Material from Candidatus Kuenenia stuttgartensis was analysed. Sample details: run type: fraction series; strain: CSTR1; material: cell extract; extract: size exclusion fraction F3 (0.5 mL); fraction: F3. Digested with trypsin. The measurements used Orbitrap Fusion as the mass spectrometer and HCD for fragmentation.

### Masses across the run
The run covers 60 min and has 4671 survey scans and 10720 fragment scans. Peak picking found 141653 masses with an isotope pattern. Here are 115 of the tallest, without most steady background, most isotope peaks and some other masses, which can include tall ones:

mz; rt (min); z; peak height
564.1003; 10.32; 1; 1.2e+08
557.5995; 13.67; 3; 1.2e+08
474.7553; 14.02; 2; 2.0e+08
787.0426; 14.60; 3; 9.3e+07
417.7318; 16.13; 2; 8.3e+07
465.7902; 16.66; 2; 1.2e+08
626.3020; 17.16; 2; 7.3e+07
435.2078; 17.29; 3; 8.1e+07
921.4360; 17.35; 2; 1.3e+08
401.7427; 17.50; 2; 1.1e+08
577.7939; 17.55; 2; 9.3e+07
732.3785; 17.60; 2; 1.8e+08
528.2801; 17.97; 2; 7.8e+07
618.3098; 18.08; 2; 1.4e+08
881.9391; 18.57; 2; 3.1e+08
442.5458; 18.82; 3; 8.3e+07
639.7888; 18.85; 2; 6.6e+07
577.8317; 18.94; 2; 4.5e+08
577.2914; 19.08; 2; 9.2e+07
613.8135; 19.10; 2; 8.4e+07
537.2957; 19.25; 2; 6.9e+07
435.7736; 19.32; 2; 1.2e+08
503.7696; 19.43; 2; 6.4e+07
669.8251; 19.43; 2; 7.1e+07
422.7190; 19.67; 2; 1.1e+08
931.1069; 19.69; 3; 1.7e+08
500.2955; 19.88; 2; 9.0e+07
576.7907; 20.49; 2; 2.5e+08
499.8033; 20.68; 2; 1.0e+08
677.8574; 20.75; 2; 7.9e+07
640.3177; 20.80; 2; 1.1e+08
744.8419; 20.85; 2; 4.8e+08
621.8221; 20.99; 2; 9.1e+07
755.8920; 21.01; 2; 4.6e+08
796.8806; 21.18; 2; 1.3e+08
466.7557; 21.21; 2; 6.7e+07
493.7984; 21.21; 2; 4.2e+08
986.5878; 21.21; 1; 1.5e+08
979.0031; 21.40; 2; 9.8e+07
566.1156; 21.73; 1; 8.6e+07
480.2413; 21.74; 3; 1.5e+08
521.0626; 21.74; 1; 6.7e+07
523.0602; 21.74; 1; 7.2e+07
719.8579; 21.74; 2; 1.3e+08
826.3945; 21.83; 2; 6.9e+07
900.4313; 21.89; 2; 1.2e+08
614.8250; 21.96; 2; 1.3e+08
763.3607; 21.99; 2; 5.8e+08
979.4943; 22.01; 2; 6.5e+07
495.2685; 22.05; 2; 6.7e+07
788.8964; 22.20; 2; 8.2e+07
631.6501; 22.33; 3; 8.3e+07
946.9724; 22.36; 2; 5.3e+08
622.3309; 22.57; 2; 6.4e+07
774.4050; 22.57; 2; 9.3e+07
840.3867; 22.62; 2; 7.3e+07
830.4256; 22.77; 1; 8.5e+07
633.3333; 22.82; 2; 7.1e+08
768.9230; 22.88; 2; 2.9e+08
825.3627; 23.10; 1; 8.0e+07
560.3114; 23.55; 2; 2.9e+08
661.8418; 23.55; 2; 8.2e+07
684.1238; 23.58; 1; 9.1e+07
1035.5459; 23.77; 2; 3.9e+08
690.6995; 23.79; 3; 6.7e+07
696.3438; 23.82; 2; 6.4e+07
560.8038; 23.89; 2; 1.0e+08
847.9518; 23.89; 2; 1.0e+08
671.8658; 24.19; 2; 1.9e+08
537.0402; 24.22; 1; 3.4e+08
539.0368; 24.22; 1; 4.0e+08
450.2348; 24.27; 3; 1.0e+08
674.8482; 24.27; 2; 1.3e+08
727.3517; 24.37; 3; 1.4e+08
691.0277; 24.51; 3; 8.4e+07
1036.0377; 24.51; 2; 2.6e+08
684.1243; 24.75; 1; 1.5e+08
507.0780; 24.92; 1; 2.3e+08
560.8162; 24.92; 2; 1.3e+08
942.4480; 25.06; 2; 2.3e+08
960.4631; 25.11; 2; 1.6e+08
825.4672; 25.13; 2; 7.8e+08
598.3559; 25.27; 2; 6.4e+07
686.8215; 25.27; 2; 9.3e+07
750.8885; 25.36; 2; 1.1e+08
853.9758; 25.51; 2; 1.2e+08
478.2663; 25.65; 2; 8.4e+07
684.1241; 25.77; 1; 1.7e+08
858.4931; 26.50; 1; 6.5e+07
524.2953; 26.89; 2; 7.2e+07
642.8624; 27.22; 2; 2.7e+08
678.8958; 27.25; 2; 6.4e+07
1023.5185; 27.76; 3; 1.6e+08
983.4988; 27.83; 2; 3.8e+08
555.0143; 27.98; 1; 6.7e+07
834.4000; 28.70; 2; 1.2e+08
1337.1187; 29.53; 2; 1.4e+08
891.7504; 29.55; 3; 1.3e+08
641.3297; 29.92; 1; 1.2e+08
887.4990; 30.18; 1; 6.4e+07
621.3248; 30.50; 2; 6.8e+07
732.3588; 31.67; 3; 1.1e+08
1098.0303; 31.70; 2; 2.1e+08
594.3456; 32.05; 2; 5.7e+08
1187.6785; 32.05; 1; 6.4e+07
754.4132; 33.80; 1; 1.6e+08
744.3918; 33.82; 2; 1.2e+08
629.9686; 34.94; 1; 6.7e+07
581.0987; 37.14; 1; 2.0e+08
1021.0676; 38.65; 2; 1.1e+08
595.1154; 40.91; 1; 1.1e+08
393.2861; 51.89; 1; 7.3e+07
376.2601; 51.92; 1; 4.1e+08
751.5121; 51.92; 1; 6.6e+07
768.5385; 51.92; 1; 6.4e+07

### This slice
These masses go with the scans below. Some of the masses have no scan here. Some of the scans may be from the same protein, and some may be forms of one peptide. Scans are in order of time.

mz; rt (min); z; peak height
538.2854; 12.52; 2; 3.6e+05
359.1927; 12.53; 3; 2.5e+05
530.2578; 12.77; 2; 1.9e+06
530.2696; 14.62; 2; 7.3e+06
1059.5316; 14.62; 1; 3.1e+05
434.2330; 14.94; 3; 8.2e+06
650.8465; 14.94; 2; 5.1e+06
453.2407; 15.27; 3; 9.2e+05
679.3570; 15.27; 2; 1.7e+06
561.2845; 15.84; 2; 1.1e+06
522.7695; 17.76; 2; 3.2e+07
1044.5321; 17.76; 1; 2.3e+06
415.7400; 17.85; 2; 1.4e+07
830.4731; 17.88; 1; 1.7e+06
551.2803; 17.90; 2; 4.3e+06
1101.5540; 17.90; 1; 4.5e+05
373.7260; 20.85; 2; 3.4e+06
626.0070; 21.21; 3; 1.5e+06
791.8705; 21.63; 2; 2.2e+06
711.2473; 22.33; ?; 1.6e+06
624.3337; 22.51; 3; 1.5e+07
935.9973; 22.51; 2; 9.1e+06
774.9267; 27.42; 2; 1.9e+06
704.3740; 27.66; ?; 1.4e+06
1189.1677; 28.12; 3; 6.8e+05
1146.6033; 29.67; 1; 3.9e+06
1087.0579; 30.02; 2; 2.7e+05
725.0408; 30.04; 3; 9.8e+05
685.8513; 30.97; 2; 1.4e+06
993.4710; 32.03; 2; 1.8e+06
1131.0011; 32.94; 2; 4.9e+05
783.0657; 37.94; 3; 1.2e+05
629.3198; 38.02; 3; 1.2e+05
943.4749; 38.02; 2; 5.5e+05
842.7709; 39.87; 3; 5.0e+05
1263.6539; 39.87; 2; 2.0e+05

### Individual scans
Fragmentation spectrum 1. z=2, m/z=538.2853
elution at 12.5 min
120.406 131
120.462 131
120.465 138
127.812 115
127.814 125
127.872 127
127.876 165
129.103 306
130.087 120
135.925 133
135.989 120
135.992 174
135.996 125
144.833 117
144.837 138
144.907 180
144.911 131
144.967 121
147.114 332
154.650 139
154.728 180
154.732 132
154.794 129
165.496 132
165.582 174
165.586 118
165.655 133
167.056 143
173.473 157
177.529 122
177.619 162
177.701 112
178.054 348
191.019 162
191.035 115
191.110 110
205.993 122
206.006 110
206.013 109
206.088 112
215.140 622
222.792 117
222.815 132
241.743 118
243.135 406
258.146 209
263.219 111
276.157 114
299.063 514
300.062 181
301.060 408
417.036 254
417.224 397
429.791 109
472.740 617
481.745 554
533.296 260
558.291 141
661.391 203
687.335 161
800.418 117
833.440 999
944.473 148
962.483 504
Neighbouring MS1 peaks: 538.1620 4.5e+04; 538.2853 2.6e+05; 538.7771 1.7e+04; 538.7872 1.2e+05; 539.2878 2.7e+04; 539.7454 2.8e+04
Interpretation: IEGDKSAVEK, 0.90
Protein: ATP synthase subunit b (atpF, A0A2C9CAF7, Kuenenia stuttgartiensis)
Assigned peaks:
ion	m/z
y1-H2O	129.103
y1-NH3	130.087
y1	147.114
a2	215.140
b2	243.135
y2-H2O	258.146
y2	276.157
y8++	417.224
y9-H2O++	472.740
y9++	481.745
y5	533.296
y6	661.391
b8	800.418
y8	833.440
y9-H2O	944.473
y9	962.483

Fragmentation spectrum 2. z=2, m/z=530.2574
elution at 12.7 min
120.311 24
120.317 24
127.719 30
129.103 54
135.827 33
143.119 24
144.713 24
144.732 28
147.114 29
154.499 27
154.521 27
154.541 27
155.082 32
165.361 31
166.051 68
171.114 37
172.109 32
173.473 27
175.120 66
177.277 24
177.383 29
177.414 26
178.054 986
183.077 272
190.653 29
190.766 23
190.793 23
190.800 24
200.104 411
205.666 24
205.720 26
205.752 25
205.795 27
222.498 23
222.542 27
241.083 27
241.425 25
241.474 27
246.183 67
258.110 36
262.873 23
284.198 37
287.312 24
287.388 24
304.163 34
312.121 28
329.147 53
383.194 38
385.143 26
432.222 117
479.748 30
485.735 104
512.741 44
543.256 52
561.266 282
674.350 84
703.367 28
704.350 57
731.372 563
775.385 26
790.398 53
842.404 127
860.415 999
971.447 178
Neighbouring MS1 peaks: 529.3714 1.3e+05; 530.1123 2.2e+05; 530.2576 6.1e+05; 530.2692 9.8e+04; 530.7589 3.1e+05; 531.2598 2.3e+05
Interpretation: AQEGIEQER, 0.99
Protein: ATP synthase subunit b (atpF, A0A2C9CAF7, Kuenenia stuttgartiensis)
Assigned peaks:
ion	m/z
int(GI-CO)	143.119
int(GI)	171.114
a2	172.109
y1	175.120
b2-NH3	183.077
b2	200.104
int(QE)	258.110
y2	304.163
b3-NH3	312.121
b3	329.147
y3	432.222
y8-H2O++	485.735
y4-H2O	543.256
y4	561.266
y5	674.350
y6	731.372
y7-H2O	842.404
y7	860.415
y8-NH3	971.447

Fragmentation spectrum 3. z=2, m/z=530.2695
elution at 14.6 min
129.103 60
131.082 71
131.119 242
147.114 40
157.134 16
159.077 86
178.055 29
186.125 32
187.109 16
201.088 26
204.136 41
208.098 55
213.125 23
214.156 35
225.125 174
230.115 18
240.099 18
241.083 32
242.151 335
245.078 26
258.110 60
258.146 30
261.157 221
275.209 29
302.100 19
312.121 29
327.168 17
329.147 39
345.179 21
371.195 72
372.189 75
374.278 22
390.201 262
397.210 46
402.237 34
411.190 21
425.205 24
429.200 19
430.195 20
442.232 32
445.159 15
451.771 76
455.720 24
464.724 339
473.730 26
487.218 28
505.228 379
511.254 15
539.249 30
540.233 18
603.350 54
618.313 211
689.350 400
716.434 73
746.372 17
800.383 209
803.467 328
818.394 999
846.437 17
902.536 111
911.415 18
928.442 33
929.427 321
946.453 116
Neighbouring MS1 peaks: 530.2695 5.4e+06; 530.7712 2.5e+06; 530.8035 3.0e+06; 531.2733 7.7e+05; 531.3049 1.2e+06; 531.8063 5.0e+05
Interpretation: IQEAIDEGGK, 0.99
Protein: ATP synthase subunit b (atpF, A0A2C9CAF7, Kuenenia stuttgartiensis)
Assigned peaks:
ion	m/z
y1-H2O	129.103
y1	147.114
y2-H2O	186.125
y2-NH3	187.109
int(EA)	201.088
y2	204.136
a2	214.156
b2-NH3	225.125
int(QE-CO)	230.115
int(QE-H2O)	240.099
b2	242.151
int(DE)	245.078
int(QE)	258.110
y3	261.157
int(DEG)	302.100
int(QEA)	329.147
y7++	345.179
b3	371.195
y4-H2O	372.189
y4	390.201
b4-NH3	425.205
int(EAID)	429.200
b4	442.232
y9-H2O++	464.724
y9++	473.730
y5-H2O	487.218
y5	505.228
y6	618.313
y7	689.350
y8-H2O	800.383
y8	818.394
y9-H2O	928.442
y9-NH3	929.427
y9	946.453
Likely interfering peptide: SAVSINDVKK (2+), giving b2 159.077, b3 258.146, y2 275.209, y3 374.278, y5 603.350, y6 716.434, y7 803.467, y8 902.536

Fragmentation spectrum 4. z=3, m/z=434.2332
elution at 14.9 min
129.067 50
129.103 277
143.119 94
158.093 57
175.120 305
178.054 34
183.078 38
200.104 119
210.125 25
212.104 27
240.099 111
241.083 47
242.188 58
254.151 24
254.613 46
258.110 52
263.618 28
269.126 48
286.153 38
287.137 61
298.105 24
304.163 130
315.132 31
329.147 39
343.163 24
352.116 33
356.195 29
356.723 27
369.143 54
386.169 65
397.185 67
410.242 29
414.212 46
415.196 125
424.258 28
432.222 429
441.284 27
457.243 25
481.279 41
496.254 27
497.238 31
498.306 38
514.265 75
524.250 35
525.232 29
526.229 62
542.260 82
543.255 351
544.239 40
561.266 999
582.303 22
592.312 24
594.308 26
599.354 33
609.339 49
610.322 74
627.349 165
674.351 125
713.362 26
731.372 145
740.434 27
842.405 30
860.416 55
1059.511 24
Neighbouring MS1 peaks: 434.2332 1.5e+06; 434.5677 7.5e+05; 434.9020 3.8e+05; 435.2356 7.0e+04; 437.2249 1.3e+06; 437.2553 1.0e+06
Compared with scan 2, the neutral mass is about 241.18 Da heavier. The peaks in common include that scan's y1, y2, y3, y4, y5, y6 and y7. Shifted by that mass: scan 2's b2 to 441.284 (b4 here).
Interpretation: LKAQEGIEQER, 0.99
Protein: ATP synthase subunit b (atpF, A0A2C9CAF7, Kuenenia stuttgartiensis)
Assigned peaks:
ion	m/z
y1-NH3	158.093
y1	175.120
int(AQ)	200.104
int(QE-H2O)	240.099
b2	242.188
int(QE)	258.110
y2-H2O	286.153
y2-NH3	287.137
y2	304.163
int(QEG)	315.132
int(AQE)	329.147
int(AQEG)	386.169
y3-H2O	414.212
y3-NH3	415.196
b4-NH3	424.258
y3	432.222
b4	441.284
int(KAQE)	457.243
y4-H2O	543.255
y4-NH3	544.239
y4	561.266
y10++	594.308
a6	599.354
b6-H2O	609.339
b6-NH3	610.322
b6	627.349
y5	674.351
y6-H2O	713.362
y6	731.372
b7	740.434
y7-H2O	842.405
y7	860.416
y9	1059.511

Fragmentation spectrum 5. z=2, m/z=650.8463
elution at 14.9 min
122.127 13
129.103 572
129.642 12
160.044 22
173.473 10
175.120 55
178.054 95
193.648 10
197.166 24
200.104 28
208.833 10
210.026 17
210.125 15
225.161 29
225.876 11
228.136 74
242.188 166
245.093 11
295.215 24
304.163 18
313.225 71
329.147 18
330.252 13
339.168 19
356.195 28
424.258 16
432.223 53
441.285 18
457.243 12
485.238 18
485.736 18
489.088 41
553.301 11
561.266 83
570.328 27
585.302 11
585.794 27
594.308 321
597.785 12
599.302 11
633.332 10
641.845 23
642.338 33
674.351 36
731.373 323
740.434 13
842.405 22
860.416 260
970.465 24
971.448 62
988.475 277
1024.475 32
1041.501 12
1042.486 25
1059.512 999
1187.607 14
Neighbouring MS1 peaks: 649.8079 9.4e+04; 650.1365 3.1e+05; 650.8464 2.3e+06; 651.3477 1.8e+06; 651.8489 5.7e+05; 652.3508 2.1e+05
The same neutral mass as scan 4, in a different charge state and at about the same time. Recurring here: that scan's y2, y3, y4, y5, y6, y7, y9 and y10++.
Interpretation: LKAQEGIEQER, 0.99
Protein: ATP synthase subunit b (atpF, A0A2C9CAF7, Kuenenia stuttgartiensis)
Assigned peaks:
ion	m/z
y1	175.120
int(AQ)	200.104
b2-NH3	225.161
b2	242.188
b3-H2O	295.215
y2	304.163
b3	313.225
int(AQE)	329.147
b4-NH3	424.258
y3	432.223
b4	441.285
int(KAQE)	457.243
y8-H2O++	485.736
b5-NH3	553.301
y4	561.266
b5	570.328
y10-H2O++	585.302
y10-NH3++	585.794
y10++	594.308
prec-H2O++	641.845
prec-NH3++	642.338
y5	674.351
y6	731.373
b7	740.434
y7-H2O	842.405
y7	860.416
y8-H2O	970.465
y8-NH3	971.448
y8	988.475
y9-H2O	1041.501
y9-NH3	1042.486
y9	1059.512
y10	1187.607

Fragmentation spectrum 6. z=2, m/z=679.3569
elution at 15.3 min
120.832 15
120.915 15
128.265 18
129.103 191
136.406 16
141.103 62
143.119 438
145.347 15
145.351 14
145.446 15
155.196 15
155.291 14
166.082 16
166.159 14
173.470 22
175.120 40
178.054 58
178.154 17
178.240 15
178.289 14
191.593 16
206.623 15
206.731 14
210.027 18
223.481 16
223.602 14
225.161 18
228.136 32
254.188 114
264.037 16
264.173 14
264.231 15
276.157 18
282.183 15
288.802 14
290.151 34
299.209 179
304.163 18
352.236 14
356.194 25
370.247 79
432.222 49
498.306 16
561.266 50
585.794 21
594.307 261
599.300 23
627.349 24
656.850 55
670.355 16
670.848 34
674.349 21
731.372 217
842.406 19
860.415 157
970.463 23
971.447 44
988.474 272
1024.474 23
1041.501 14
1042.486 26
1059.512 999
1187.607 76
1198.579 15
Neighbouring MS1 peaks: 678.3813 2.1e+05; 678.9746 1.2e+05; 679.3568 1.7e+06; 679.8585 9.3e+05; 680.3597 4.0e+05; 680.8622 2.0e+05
Relative to scan 5, this peptide measures about 57.02 Da heavier. Recurring here: scan 5's y4, y5, y6, y7, y8, y9, y10 and y10++. Moved by the same mass: scan 5's b2 to 299.209, b3 to 370.247, b4 to 498.306, b5 to 627.349.
Interpretation: [Carbamidomethyl]-LKAQEGIEQER, 0.85
Protein: ATP synthase subunit b (atpF, A0A2C9CAF7, Kuenenia stuttgartiensis)
Assigned peaks:
ion	m/z
a1	143.119
y1	175.120
b2-NH3	282.183
b2	299.209
y2	304.163
b3-H2O	352.236
b3	370.247
y3	432.222
b4	498.306
y4	561.266
y10-NH3++	585.794
y10++	594.307
b5	627.349
prec-H2O++	670.355
prec-NH3++	670.848
y5	674.349
y6	731.372
y7-H2O	842.406
y7	860.415
y8-H2O	970.463
y8-NH3	971.447
y8	988.474
y9-H2O	1041.501
y9-NH3	1042.486
y9	1059.512
y10	1187.607

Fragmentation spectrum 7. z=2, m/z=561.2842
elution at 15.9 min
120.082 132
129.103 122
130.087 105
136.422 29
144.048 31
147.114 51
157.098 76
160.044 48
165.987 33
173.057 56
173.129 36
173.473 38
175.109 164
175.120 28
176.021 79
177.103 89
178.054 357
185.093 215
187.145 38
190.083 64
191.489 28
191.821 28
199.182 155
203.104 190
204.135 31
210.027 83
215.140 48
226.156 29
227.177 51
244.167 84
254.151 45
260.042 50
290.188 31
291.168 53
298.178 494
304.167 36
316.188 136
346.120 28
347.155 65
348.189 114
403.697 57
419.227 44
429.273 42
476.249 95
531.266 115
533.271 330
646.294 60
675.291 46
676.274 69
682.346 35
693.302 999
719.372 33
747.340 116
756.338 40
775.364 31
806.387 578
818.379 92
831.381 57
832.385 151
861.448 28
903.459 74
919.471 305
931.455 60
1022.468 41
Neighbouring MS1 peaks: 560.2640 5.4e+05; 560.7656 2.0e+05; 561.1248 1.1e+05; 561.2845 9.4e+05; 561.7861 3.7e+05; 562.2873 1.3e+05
Interpretation: TTLIC[Carbamidomethyl]GGAGSGK, 0.99
Protein: non-specific serine/threonine protein kinase (kaiC, Q1PYB2, Kuenenia stuttgartiensis)
Assigned peaks:
ion	m/z
y1-H2O	129.103
y1-NH3	130.087
y1	147.114
a2	175.109
b2-H2O	185.093
int(TL-CO)	187.145
int(LI-CO)	199.182
b2	203.104
y2	204.135
int(TL)	215.140
int(LI)	227.177
y3	291.168
b3-H2O	298.178
b3	316.188
int(C[Carbamidomethyl]GGA)	346.120
y8++	347.155
y4	348.189
y9++	403.697
y5	419.227
b4	429.273
y6	476.249
y7	533.271
y8-H2O	675.291
y8-NH3	676.274
y8	693.302
y9	806.387
y10	919.471

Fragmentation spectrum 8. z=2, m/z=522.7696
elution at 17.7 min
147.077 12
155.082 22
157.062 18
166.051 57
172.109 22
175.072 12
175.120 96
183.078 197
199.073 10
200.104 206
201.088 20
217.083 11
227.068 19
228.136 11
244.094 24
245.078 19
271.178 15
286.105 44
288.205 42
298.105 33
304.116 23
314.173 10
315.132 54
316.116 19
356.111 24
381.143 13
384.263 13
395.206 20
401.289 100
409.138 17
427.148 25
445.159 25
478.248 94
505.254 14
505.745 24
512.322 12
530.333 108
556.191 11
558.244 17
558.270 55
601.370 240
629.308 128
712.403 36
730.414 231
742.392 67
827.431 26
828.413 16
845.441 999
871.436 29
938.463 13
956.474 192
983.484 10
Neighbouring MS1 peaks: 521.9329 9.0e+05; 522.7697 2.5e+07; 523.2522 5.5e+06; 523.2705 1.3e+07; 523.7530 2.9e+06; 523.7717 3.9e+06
Interpretation: AQDEAELIR, 0.99
Protein: ATP synthase subunit b (atpF, A0A2C9CAF7, Kuenenia stuttgartiensis)
Assigned peaks:
ion	m/z
a2	172.109
y1	175.120
b2-NH3	183.078
b2	200.104
int(EA)	201.088
int(DE-CO)	217.083
int(DE-H2O)	227.068
int(QD)	244.094
int(DE)	245.078
y2-NH3	271.178
y2	288.205
b3-NH3	298.105
int(AEL)	314.173
b3	315.132
int(DEA)	316.116
y3-NH3	384.263
y3	401.289
b4-NH3	427.148
int(DEAE)	445.159
y8-H2O++	478.248
y4-H2O	512.322
y4	530.333
y5	601.370
y6-H2O	712.403
y6	730.414
y7-H2O	827.431
y7-NH3	828.413
y7	845.441
y8-NH3	956.474

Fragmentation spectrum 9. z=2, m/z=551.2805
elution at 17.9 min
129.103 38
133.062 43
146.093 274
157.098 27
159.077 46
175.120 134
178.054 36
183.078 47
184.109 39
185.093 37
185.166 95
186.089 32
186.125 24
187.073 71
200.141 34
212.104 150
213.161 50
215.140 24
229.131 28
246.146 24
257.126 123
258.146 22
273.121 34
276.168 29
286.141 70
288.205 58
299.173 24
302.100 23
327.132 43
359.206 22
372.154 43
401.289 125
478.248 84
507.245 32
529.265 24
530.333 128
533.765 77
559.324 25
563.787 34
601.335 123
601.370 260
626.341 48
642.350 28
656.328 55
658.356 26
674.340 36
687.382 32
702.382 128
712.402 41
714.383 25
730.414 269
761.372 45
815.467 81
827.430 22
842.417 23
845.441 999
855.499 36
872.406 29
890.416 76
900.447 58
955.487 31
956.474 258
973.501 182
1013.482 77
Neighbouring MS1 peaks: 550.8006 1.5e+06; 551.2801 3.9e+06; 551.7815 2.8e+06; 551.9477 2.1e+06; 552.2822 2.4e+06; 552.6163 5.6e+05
Relative to scan 8, the neutral mass is about 57.02 Da heavier. Recurring here: that scan's y1, y2, y3, y4, y5, y6 and y7. Shifted by that mass: scan 8's b2 to 257.126, b3 to 372.154.
Interpretation: [Carbamidomethyl]-AQDEAELIR, 0.85
Protein: ATP synthase subunit b (atpF, A0A2C9CAF7, Kuenenia stuttgartiensis)
Assigned peaks:
ion	m/z
y1	175.120
a2	229.131
b2	257.126
y2	288.205
b3	372.154
y3	401.289
y8-H2O++	478.248
y4	530.333
y5	601.370
y6-H2O	712.402
y6	730.414
y7-H2O	827.430
y7	845.441
y8-H2O	955.487
y8-NH3	956.474
y8	973.501

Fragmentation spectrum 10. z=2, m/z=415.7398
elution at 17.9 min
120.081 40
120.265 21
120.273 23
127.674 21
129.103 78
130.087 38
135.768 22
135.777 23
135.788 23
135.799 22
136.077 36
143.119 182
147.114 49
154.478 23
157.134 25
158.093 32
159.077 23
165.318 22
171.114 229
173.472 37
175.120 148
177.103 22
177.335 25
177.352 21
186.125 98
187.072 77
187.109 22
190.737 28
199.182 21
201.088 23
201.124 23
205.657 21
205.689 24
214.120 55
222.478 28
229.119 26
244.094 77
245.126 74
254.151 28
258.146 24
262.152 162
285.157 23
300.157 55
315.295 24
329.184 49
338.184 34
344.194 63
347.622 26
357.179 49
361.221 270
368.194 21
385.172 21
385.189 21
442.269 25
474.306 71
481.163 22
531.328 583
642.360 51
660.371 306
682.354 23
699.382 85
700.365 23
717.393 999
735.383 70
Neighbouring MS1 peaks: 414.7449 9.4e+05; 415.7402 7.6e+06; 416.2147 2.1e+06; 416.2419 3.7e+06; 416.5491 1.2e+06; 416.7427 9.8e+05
Interpretation: LGEGIVSR, 0.99
Protein: ATP synthase subunit b (atpF, A0A2C9CAF7, Kuenenia stuttgartiensis)
Assigned peaks:
ion	m/z
a2	143.119
y1-NH3	158.093
int(GE-CO)	159.077
b2	171.114
y1	175.120
int(GE)	187.072
int(VS)	187.109
int(GEG)	244.094
y2-NH3	245.126
y2	262.152
b3	300.157
a4	329.184
y3-NH3	344.194
b4	357.179
y3	361.221
y4	474.306
y5	531.328
y6-H2O	642.360
y6	660.371
y7-H2O	699.382
y7-NH3	700.365
y7	717.393

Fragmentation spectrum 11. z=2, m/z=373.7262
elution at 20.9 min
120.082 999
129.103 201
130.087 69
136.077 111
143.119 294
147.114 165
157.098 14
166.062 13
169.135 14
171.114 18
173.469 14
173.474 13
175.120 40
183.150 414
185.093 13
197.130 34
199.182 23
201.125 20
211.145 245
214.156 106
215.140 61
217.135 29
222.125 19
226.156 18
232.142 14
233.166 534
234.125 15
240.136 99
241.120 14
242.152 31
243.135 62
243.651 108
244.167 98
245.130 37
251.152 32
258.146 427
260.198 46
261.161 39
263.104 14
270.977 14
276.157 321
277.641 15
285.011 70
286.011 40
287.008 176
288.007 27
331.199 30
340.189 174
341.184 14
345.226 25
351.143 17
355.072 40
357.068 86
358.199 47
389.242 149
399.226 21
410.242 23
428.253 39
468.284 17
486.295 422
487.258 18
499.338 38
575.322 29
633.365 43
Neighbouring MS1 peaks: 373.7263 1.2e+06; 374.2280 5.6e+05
Interpretation: unassigned

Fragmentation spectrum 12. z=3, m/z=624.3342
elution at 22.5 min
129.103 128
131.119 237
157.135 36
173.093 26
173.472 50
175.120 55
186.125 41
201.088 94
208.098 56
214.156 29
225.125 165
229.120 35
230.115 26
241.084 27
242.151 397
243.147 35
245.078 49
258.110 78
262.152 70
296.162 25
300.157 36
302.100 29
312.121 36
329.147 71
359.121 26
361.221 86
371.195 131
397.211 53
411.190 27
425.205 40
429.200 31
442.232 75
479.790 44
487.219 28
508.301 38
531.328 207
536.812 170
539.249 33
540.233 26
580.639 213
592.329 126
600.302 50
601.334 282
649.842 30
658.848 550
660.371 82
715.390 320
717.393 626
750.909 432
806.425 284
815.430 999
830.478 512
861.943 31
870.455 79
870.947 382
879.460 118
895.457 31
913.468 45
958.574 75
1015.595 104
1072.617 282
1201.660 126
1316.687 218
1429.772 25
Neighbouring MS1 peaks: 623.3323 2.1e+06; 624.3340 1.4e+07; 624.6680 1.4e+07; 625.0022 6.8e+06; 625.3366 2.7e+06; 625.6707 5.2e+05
Against scan 3, this peptide measures about 811.46 Da heavier. Recurring here: that scan's b2, b3 and b4. Shifted by that mass: scan 3's y1 to 958.574 (y9 here), y2 to 1015.595 (y10 here), y3 to 1072.617 (y11 here), y4 to 1201.660 (y12 here), y5 to 1316.687 (y13 here).
Interpretation: IQEAIDEGGKLGEGIVSR, 0.99
Protein: ATP synthase subunit b (atpF, A0A2C9CAF7, Kuenenia stuttgartiensis)
Assigned peaks:
ion	m/z
int(EA-CO)	173.093
y1	175.120
int(GK)	186.125
int(EA)	201.088
a2	214.156
b2-NH3	225.125
int(ID)	229.120
int(QE-CO)	230.115
b2	242.151
int(GGK)	243.147
int(DE)	245.078
int(QE)	258.110
y2	262.152
int(AID)	300.157
int(DEG)	302.100
int(QEA)	329.147
int(DEGG)	359.121
y3	361.221
b3	371.195
b4-NH3	425.205
int(EAID)	429.200
b4	442.232
y9++	479.790
y10++	508.301
y5	531.328
y11++	536.812
y12-H2O++	592.329
y12++	601.334
y13-H2O++	649.842
y13++	658.848
y6	660.371
y14++	715.390
y7	717.393
y15++	750.909
y16-H2O++	806.425
y16++	815.430
y8	830.478
y17-H2O++	870.455
y17-NH3++	870.947
y17++	879.460
y9	958.574
y10	1015.595
y11	1072.617
y12	1201.660
y13	1316.687
y14	1429.772

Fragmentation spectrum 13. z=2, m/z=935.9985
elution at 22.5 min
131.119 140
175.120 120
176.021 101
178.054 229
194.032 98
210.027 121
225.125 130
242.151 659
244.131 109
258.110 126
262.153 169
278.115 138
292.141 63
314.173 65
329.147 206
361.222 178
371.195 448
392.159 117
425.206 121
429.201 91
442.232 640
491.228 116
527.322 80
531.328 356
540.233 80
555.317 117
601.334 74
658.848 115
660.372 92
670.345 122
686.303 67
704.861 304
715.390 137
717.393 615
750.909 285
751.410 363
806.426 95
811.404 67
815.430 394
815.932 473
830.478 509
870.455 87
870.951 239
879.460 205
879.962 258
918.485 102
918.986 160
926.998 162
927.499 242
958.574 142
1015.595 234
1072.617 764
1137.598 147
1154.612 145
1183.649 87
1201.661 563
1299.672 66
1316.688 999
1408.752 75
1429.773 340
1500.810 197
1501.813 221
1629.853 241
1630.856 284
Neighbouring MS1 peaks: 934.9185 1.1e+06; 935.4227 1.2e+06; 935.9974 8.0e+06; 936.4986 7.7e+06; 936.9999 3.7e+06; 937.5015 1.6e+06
The same neutral mass as scan 12, at another charge and at about the same time. The peaks in common include that scan's y12++, y13, y13++, y14, y14++, y15++, y16++ and y17++.
Interpretation: IQEAIDEGGKLGEGIVSR, 0.99
Protein: ATP synthase subunit b (atpF, A0A2C9CAF7, Kuenenia stuttgartiensis)
Assigned peaks:
ion	m/z
y1	175.120
b2-NH3	225.125
b2	242.151
int(QE)	258.110
y2	262.153
int(EAI)	314.173
int(QEA)	329.147
y3	361.222
b3	371.195
b4-NH3	425.206
int(EAID)	429.201
b4	442.232
a5	527.322
y5	531.328
b5	555.317
y12++	601.334
y13++	658.848
y6	660.372
b6	670.345
y14++	715.390
y7	717.393
y15++	750.909
y15++ 13C	751.410
y16-H2O++	806.426
y16++	815.430
y16++ 13C	815.932
y8	830.478
y17-H2O++	870.455
y17-NH3++	870.951
y17++	879.460
y17++ 13C	879.962
prec-H2O++	926.998
prec-H2O++ 13C	927.499
y9	958.574
y10	1015.595
y11	1072.617
b11	1154.612
y12-H2O	1183.649
y12	1201.661
y13-NH3	1299.672
y13	1316.688
y14	1429.773
y15	1500.810
y15 13C	1501.813
y16	1629.853
y16 13C	1630.856

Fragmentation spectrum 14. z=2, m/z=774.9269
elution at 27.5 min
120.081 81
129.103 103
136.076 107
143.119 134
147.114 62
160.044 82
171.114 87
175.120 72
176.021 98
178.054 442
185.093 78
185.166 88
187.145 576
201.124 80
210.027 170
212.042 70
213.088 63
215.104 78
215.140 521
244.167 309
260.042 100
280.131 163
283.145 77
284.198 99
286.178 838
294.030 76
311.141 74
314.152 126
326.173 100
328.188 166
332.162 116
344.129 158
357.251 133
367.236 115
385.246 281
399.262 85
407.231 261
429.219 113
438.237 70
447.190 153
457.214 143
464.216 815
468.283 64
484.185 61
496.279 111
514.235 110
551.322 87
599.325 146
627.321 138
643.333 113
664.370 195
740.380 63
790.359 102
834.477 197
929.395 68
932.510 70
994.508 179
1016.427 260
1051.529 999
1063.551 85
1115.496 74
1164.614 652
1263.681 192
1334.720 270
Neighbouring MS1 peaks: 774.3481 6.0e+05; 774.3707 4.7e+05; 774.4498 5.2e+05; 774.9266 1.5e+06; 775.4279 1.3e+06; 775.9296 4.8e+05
Interpretation: TIAVLGC[Carbamidomethyl]GLGTVYPK, 0.99
Protein: DNA-processing protein A (dprA, Q1PVQ1, Kuenenia stuttgartiensis)
Assigned peaks:
ion	m/z
y1-H2O	129.103
Imm-Y	136.076
int(AV-CO)	143.119
y1	147.114
int(AV)	171.114
a2	187.145
int(TV)	201.124
b2	215.140
y2	244.167
int(IAV)	284.198
b3	286.178
a4	357.251
b4-H2O	367.236
b4	385.246
y3	407.231
y6	664.370
y8	834.477
y9	994.508
y10	1051.529
y11	1164.614
y12	1263.681
y13	1334.720

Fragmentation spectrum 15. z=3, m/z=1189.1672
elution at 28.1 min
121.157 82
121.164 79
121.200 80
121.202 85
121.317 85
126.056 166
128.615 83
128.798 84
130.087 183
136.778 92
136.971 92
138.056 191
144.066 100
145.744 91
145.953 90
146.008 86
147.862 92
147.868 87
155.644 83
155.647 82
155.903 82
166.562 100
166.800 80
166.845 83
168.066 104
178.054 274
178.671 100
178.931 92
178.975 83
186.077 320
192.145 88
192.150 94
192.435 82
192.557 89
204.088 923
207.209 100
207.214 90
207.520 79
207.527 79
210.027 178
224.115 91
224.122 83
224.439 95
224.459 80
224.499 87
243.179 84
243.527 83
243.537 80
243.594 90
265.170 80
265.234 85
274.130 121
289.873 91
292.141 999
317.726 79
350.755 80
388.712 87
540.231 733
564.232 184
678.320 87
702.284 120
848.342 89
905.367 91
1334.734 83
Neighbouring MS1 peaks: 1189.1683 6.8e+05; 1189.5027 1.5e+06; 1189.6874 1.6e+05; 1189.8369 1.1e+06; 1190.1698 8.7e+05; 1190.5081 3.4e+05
Interpretation: not identified

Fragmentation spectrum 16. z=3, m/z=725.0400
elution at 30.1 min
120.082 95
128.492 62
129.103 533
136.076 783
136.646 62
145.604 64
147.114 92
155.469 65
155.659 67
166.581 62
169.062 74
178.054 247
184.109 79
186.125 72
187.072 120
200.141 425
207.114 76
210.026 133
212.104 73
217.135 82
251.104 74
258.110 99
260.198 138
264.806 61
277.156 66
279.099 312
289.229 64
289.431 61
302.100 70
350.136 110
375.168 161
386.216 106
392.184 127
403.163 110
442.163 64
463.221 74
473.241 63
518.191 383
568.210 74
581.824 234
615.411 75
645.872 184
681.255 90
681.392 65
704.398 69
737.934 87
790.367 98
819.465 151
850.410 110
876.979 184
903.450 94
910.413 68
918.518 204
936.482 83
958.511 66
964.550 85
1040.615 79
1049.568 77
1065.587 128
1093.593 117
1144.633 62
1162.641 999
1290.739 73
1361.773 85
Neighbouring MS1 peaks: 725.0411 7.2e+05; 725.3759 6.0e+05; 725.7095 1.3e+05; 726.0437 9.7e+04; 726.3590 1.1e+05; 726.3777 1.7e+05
Interpretation: EGAYDYIAKPFSTDELIIK, 0.99
Protein: Acetoacetate metabolism regulatory protein AtoC (atoC, Q1PXP1, Kuenenia stuttgartiensis)
Assigned peaks:
ion	m/z
Imm-F	120.082
y1-H2O	129.103
Imm-Y	136.076
y1	147.114
b2-H2O	169.062
b2	187.072
int(AK)	200.141
int(YD-CO)	251.104
b3	258.110
y2	260.198
int(YI)	277.156
int(YD)	279.099
int(AYD)	350.136
int(DYI)	392.184
b4-H2O	403.163
int(YDY)	442.163
int(DYIA)	463.221
b5-H2O	518.191
y10++	581.824
y5	615.411
y11++	645.872
b6-H2O	681.255
y12++	681.392
y13++	737.934
y14++	819.465
y15++	876.979
y8	918.518
y16++	958.511
y9	1065.587
y10-H2O	1144.633
y10	1162.641
y11	1290.739
y12	1361.773

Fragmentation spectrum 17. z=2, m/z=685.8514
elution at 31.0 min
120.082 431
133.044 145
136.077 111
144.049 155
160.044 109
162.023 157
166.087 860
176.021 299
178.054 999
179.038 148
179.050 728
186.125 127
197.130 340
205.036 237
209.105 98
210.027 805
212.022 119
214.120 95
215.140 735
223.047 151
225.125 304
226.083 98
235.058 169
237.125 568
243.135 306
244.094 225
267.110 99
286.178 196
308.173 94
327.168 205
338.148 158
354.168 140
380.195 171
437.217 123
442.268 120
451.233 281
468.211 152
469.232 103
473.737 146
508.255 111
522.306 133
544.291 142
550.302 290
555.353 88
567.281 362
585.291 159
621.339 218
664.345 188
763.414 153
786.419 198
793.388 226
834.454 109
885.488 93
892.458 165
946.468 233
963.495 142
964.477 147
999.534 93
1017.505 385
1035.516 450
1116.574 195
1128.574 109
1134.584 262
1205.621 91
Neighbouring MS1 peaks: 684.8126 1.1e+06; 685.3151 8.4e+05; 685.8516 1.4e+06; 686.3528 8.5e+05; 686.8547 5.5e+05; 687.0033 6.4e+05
Interpretation: ELENVIEHAVAF, 0.99
Protein: Acetoacetate metabolism regulatory protein AtoC (atoC, Q1PXP1, Kuenenia stuttgartiensis)
Assigned peaks:
ion	m/z
Imm-F	120.082
y1	166.087
int(NV-CO)	186.125
int(HA)	209.105
int(NV)	214.120
a2	215.140
b2-H2O	225.125
int(EN-H2O)	226.083
y2	237.125
b2	243.135
int(EN)	244.094
int(EH)	267.110
int(HAV)	308.173
int(EHA)	338.148
b3-H2O	354.168
int(IEH)	380.195
int(EHAV)	437.217
int(IEHA)	451.233
b4-H2O	468.211
b8-H2O++	473.737
y5	544.291
b5-H2O	567.281
b5	585.291
y11++	621.339
y7	786.419
y8	885.488
b8-H2O	946.468
b8	964.477
y9	999.534
b9-H2O	1017.505
b9	1035.516
b10-H2O	1116.574
y10	1128.574
b10	1134.584
b11	1205.621

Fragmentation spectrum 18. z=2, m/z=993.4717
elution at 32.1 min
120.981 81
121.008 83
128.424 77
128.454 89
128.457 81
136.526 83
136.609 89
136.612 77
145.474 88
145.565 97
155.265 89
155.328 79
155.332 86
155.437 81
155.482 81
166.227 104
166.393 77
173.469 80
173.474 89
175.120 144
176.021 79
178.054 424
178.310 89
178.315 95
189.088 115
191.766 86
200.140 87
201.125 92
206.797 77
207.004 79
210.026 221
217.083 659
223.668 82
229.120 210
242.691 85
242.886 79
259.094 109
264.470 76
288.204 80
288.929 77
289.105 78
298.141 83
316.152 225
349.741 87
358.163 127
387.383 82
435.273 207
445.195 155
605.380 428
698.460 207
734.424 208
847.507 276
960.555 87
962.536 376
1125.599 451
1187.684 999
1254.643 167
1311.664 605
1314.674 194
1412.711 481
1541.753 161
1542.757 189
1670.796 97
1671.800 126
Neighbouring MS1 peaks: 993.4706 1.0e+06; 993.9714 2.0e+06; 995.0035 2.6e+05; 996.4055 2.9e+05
Interpretation: SEVEETGEYDLEGLFIR, 0.99
Protein: non-specific serine/threonine protein kinase (kaiC, Q1PYB2, Kuenenia stuttgartiensis)
Assigned peaks:
ion	m/z
y1	175.120
a2	189.088
int(EV-CO)	201.125
b2	217.083
int(EV)	229.120
int(EE)	259.094
y2	288.204
b3-H2O	298.141
b3	316.152
int(EVE)	358.163
y3	435.273
b4	445.195
y5	605.380
y6	734.424
y7	847.507
y8	962.536
y9	1125.599
y10	1254.643
y11	1311.664
y12	1412.711
y13	1541.753
y13 13C	1542.757
y14	1670.796
y14 13C	1671.800

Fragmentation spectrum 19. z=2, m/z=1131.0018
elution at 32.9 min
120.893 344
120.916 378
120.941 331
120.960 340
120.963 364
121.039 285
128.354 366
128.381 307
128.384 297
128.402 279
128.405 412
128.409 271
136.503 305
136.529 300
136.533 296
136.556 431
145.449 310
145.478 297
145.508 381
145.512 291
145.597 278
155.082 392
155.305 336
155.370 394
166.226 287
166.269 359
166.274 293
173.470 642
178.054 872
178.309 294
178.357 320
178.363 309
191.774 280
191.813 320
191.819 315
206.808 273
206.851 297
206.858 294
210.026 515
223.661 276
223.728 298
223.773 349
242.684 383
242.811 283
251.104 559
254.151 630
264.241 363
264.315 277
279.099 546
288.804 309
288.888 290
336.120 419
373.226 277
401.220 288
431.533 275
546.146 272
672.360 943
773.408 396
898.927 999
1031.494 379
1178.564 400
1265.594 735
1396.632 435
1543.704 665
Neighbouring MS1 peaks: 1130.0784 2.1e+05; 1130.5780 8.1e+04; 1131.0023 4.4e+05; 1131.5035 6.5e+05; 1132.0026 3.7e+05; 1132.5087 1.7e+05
Interpretation: DYGEPGVFMSFEETPEDLAK, 0.99
Protein: non-specific serine/threonine protein kinase (kaiC, Q1PYB2, Kuenenia stuttgartiensis)
Assigned peaks:
ion	m/z
a2	251.104
int(PGV)	254.151
b2	279.099
b3	336.120
int(PGVF)	401.220
y6	672.360
y7	773.408
y16++	898.927
y9	1031.494
y10	1178.564
y11	1265.594
y12	1396.632
y13	1543.704

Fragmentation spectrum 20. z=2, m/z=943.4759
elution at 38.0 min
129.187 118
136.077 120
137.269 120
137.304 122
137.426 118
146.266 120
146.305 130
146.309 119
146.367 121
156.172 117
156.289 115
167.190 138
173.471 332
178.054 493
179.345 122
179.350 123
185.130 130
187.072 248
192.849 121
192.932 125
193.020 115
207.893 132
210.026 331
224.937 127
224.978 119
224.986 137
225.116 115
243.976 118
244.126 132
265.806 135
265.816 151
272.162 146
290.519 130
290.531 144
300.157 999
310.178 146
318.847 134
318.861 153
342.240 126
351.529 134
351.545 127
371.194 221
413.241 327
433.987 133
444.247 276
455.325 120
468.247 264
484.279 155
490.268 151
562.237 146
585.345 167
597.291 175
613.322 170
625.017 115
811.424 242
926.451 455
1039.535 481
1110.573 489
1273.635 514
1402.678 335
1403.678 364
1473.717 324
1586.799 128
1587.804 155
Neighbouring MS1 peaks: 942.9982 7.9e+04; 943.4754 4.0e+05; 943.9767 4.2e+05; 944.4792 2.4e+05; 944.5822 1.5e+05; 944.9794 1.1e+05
Interpretation: DAILAEYALDTLESAYK, 0.99
Protein: Peptidase MA-like domain-containing protein (kustd1448, Q1PYN4, Kuenenia stuttgartiensis)
Assigned peaks:
ion	m/z
Imm-Y	136.077
int(AI)	185.130
b2	187.072
a3	272.162
b3	300.157
y2	310.178
b4	413.241
y4	468.247
b5	484.279
y5	597.291
b6	613.322
y7	811.424
y8	926.451
y9	1039.535
y10	1110.573
y11	1273.635
y12	1402.678
y12 13C	1403.678
y13	1473.717
y14	1586.799
y14 13C	1587.804

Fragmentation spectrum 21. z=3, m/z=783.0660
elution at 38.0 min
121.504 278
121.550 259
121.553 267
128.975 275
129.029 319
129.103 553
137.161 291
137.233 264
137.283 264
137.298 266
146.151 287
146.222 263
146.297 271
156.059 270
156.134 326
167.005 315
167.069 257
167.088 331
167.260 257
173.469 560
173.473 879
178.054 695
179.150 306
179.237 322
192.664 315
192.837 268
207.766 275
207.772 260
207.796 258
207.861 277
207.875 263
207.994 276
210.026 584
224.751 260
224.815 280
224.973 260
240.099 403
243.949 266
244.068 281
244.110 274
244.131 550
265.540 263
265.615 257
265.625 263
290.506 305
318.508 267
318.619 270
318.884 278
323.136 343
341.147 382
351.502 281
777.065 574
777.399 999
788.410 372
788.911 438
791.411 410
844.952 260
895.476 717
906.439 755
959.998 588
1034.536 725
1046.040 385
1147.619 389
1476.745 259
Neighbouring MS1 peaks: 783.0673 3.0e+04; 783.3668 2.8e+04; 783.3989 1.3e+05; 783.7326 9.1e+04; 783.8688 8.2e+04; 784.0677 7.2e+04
Interpretation: QQTAETLVDDVIKDMEGLSVR, 0.99
Protein: ATP synthase subunit b (atpF, A0A2C9CAF7, Kuenenia stuttgartiensis)
Assigned peaks:
ion	m/z
b2-NH3	240.099
b3-NH3	341.147
prec-H2O+++	777.065
prec-NH3+++	777.399
y14++	788.410
y14++ 13C	788.911
y7	791.411
y15++	844.952
y16++	895.476
y8	906.439
y17++	959.998
y9	1034.536
y19++	1046.040
y10	1147.619
y13	1476.745

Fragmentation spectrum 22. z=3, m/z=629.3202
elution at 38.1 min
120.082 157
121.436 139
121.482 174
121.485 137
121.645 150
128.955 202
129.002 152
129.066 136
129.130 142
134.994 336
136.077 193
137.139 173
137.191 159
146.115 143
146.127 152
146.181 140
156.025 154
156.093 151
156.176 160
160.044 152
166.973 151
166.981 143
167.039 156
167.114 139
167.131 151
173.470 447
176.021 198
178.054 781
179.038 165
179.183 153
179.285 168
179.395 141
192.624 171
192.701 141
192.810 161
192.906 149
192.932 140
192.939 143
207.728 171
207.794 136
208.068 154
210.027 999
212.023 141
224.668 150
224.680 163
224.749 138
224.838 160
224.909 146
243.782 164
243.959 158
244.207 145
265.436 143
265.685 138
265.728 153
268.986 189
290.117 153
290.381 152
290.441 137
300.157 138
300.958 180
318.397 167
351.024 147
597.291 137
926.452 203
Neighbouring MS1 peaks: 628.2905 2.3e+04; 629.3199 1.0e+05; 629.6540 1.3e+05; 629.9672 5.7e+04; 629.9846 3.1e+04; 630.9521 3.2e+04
Interpretation: DAILAEYALDTLESAYK, 0.45
Protein: Peptidase MA-like domain-containing protein (kustd1448, Q1PYN4, Kuenenia stuttgartiensis), if the peptide is right
Assigned peaks:
ion	m/z
Imm-Y	136.077
b3	300.157
y5	597.291
y8	926.452

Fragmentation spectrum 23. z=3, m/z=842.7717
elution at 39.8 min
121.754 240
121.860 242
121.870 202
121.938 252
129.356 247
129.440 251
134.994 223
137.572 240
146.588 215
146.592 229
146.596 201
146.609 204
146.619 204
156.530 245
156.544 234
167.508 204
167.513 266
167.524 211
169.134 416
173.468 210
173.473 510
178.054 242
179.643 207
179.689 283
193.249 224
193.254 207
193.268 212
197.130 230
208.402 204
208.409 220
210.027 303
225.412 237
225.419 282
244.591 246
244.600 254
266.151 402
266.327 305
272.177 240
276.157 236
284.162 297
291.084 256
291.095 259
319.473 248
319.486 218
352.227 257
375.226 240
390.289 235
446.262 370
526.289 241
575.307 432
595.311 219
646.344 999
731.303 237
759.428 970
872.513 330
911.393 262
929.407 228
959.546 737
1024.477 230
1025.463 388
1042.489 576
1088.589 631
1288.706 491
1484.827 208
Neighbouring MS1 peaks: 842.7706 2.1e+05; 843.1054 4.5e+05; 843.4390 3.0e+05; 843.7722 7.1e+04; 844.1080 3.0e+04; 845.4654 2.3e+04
Interpretation: WIDDNSPTLPVSLESLLAEAVEK, 0.99
Protein: Peptidase MA-like domain-containing protein (kustd1448, Q1PYN4, Kuenenia stuttgartiensis)
Assigned peaks:
ion	m/z
int(PV-CO)	169.134
int(PV)	197.130
int(PVS-H2O)	266.151
a2	272.177
y2	276.157
int(PVS)	284.162
y3	375.226
y4	446.262
int(PVSLE)	526.289
y5	575.307
y6	646.344
b6	731.303
y7	759.428
y8	872.513
b8-H2O	911.393
b8	929.407
y9	959.546
b9-H2O	1024.477
b9-NH3	1025.463
b9	1042.489
y10	1088.589
y12	1288.706
y14	1484.827

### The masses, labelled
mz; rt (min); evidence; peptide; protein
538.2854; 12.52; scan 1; IEGDKSAVEK; atpF
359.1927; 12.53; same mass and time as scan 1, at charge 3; IEGDKSAVEK; atpF
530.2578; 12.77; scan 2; AQEGIEQER; atpF
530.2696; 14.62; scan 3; IQEAIDEGGK; atpF
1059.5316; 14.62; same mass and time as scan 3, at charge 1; IQEAIDEGGK; atpF
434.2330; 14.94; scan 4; LKAQEGIEQER; atpF
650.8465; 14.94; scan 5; LKAQEGIEQER; atpF
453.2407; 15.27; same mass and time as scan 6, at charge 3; [Carbamidomethyl]-LKAQEGIEQER; atpF
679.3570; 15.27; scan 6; [Carbamidomethyl]-LKAQEGIEQER; atpF
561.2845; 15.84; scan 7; TTLIC[Carbamidomethyl]GGAGSGK; kaiC
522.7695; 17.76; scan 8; AQDEAELIR; atpF
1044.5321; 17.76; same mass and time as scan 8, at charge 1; AQDEAELIR; atpF
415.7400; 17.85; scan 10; LGEGIVSR; atpF
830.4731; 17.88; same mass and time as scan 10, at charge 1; LGEGIVSR; atpF
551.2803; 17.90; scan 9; [Carbamidomethyl]-AQDEAELIR; atpF
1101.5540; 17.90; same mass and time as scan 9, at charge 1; [Carbamidomethyl]-AQDEAELIR; atpF
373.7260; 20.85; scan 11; no label; -
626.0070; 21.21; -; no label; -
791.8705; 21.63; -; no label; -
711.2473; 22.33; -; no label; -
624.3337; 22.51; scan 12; IQEAIDEGGKLGEGIVSR; atpF
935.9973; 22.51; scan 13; IQEAIDEGGKLGEGIVSR; atpF
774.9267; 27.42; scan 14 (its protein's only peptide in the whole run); TIAVLGC[Carbamidomethyl]GLGTVYPK; dprA (rests on one peptide)
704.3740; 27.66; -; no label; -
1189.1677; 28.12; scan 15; no label; -
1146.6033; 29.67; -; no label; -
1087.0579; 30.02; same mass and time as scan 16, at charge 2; EGAYDYIAKPFSTDELIIK; atoC
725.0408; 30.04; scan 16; EGAYDYIAKPFSTDELIIK; atoC
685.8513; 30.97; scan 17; ELENVIEHAVAF; atoC
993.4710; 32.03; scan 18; SEVEETGEYDLEGLFIR; kaiC
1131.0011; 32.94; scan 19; DYGEPGVFMSFEETPEDLAK; kaiC
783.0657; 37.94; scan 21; QQTAETLVDDVIKDMEGLSVR; atpF
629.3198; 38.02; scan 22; DAILAEYALDTLESAYK (only a guess); Peptidase MA-like domain-containing protein (Q1PYN4), if the peptide is right
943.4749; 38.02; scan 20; DAILAEYALDTLESAYK; Peptidase MA-like domain-containing protein (Q1PYN4)
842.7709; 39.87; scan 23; WIDDNSPTLPVSLESLLAEAVEK; Peptidase MA-like domain-containing protein (Q1PYN4)
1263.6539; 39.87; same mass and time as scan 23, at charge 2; WIDDNSPTLPVSLESLLAEAVEK; Peptidase MA-like domain-containing protein (Q1PYN4)

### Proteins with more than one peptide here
- Scans 1, 2, 3, 4, 5, 6, 8, 9, 10, 12, 13 and 21: 8 peptides of ATP synthase subunit b (atpF, A0A2C9CAF7, Kuenenia stuttgartiensis). These scans cover residues 54-63, 83-120 and 149-169 of its 169 residues.
- Scans 7, 18 and 19: 3 peptides of non-specific serine/threonine protein kinase (kaiC, Q1PYB2, Kuenenia stuttgartiensis). These scans cover residues 34-45, 59-78 and 106-122 of its 582 residues.
- Scans 16 and 17: 2 peptides of Acetoacetate metabolism regulatory protein AtoC (atoC, Q1PXP1, Kuenenia stuttgartiensis). These scans cover residues 95-113 and 362-373 of its 455 residues.
- Scans 20 and 23: 2 peptides of Peptidase MA-like domain-containing protein (kustd1448, Q1PYN4, Kuenenia stuttgartiensis). These scans cover residues 138-154 and 255-277 of its 543 residues. Scan 22 may belong here too.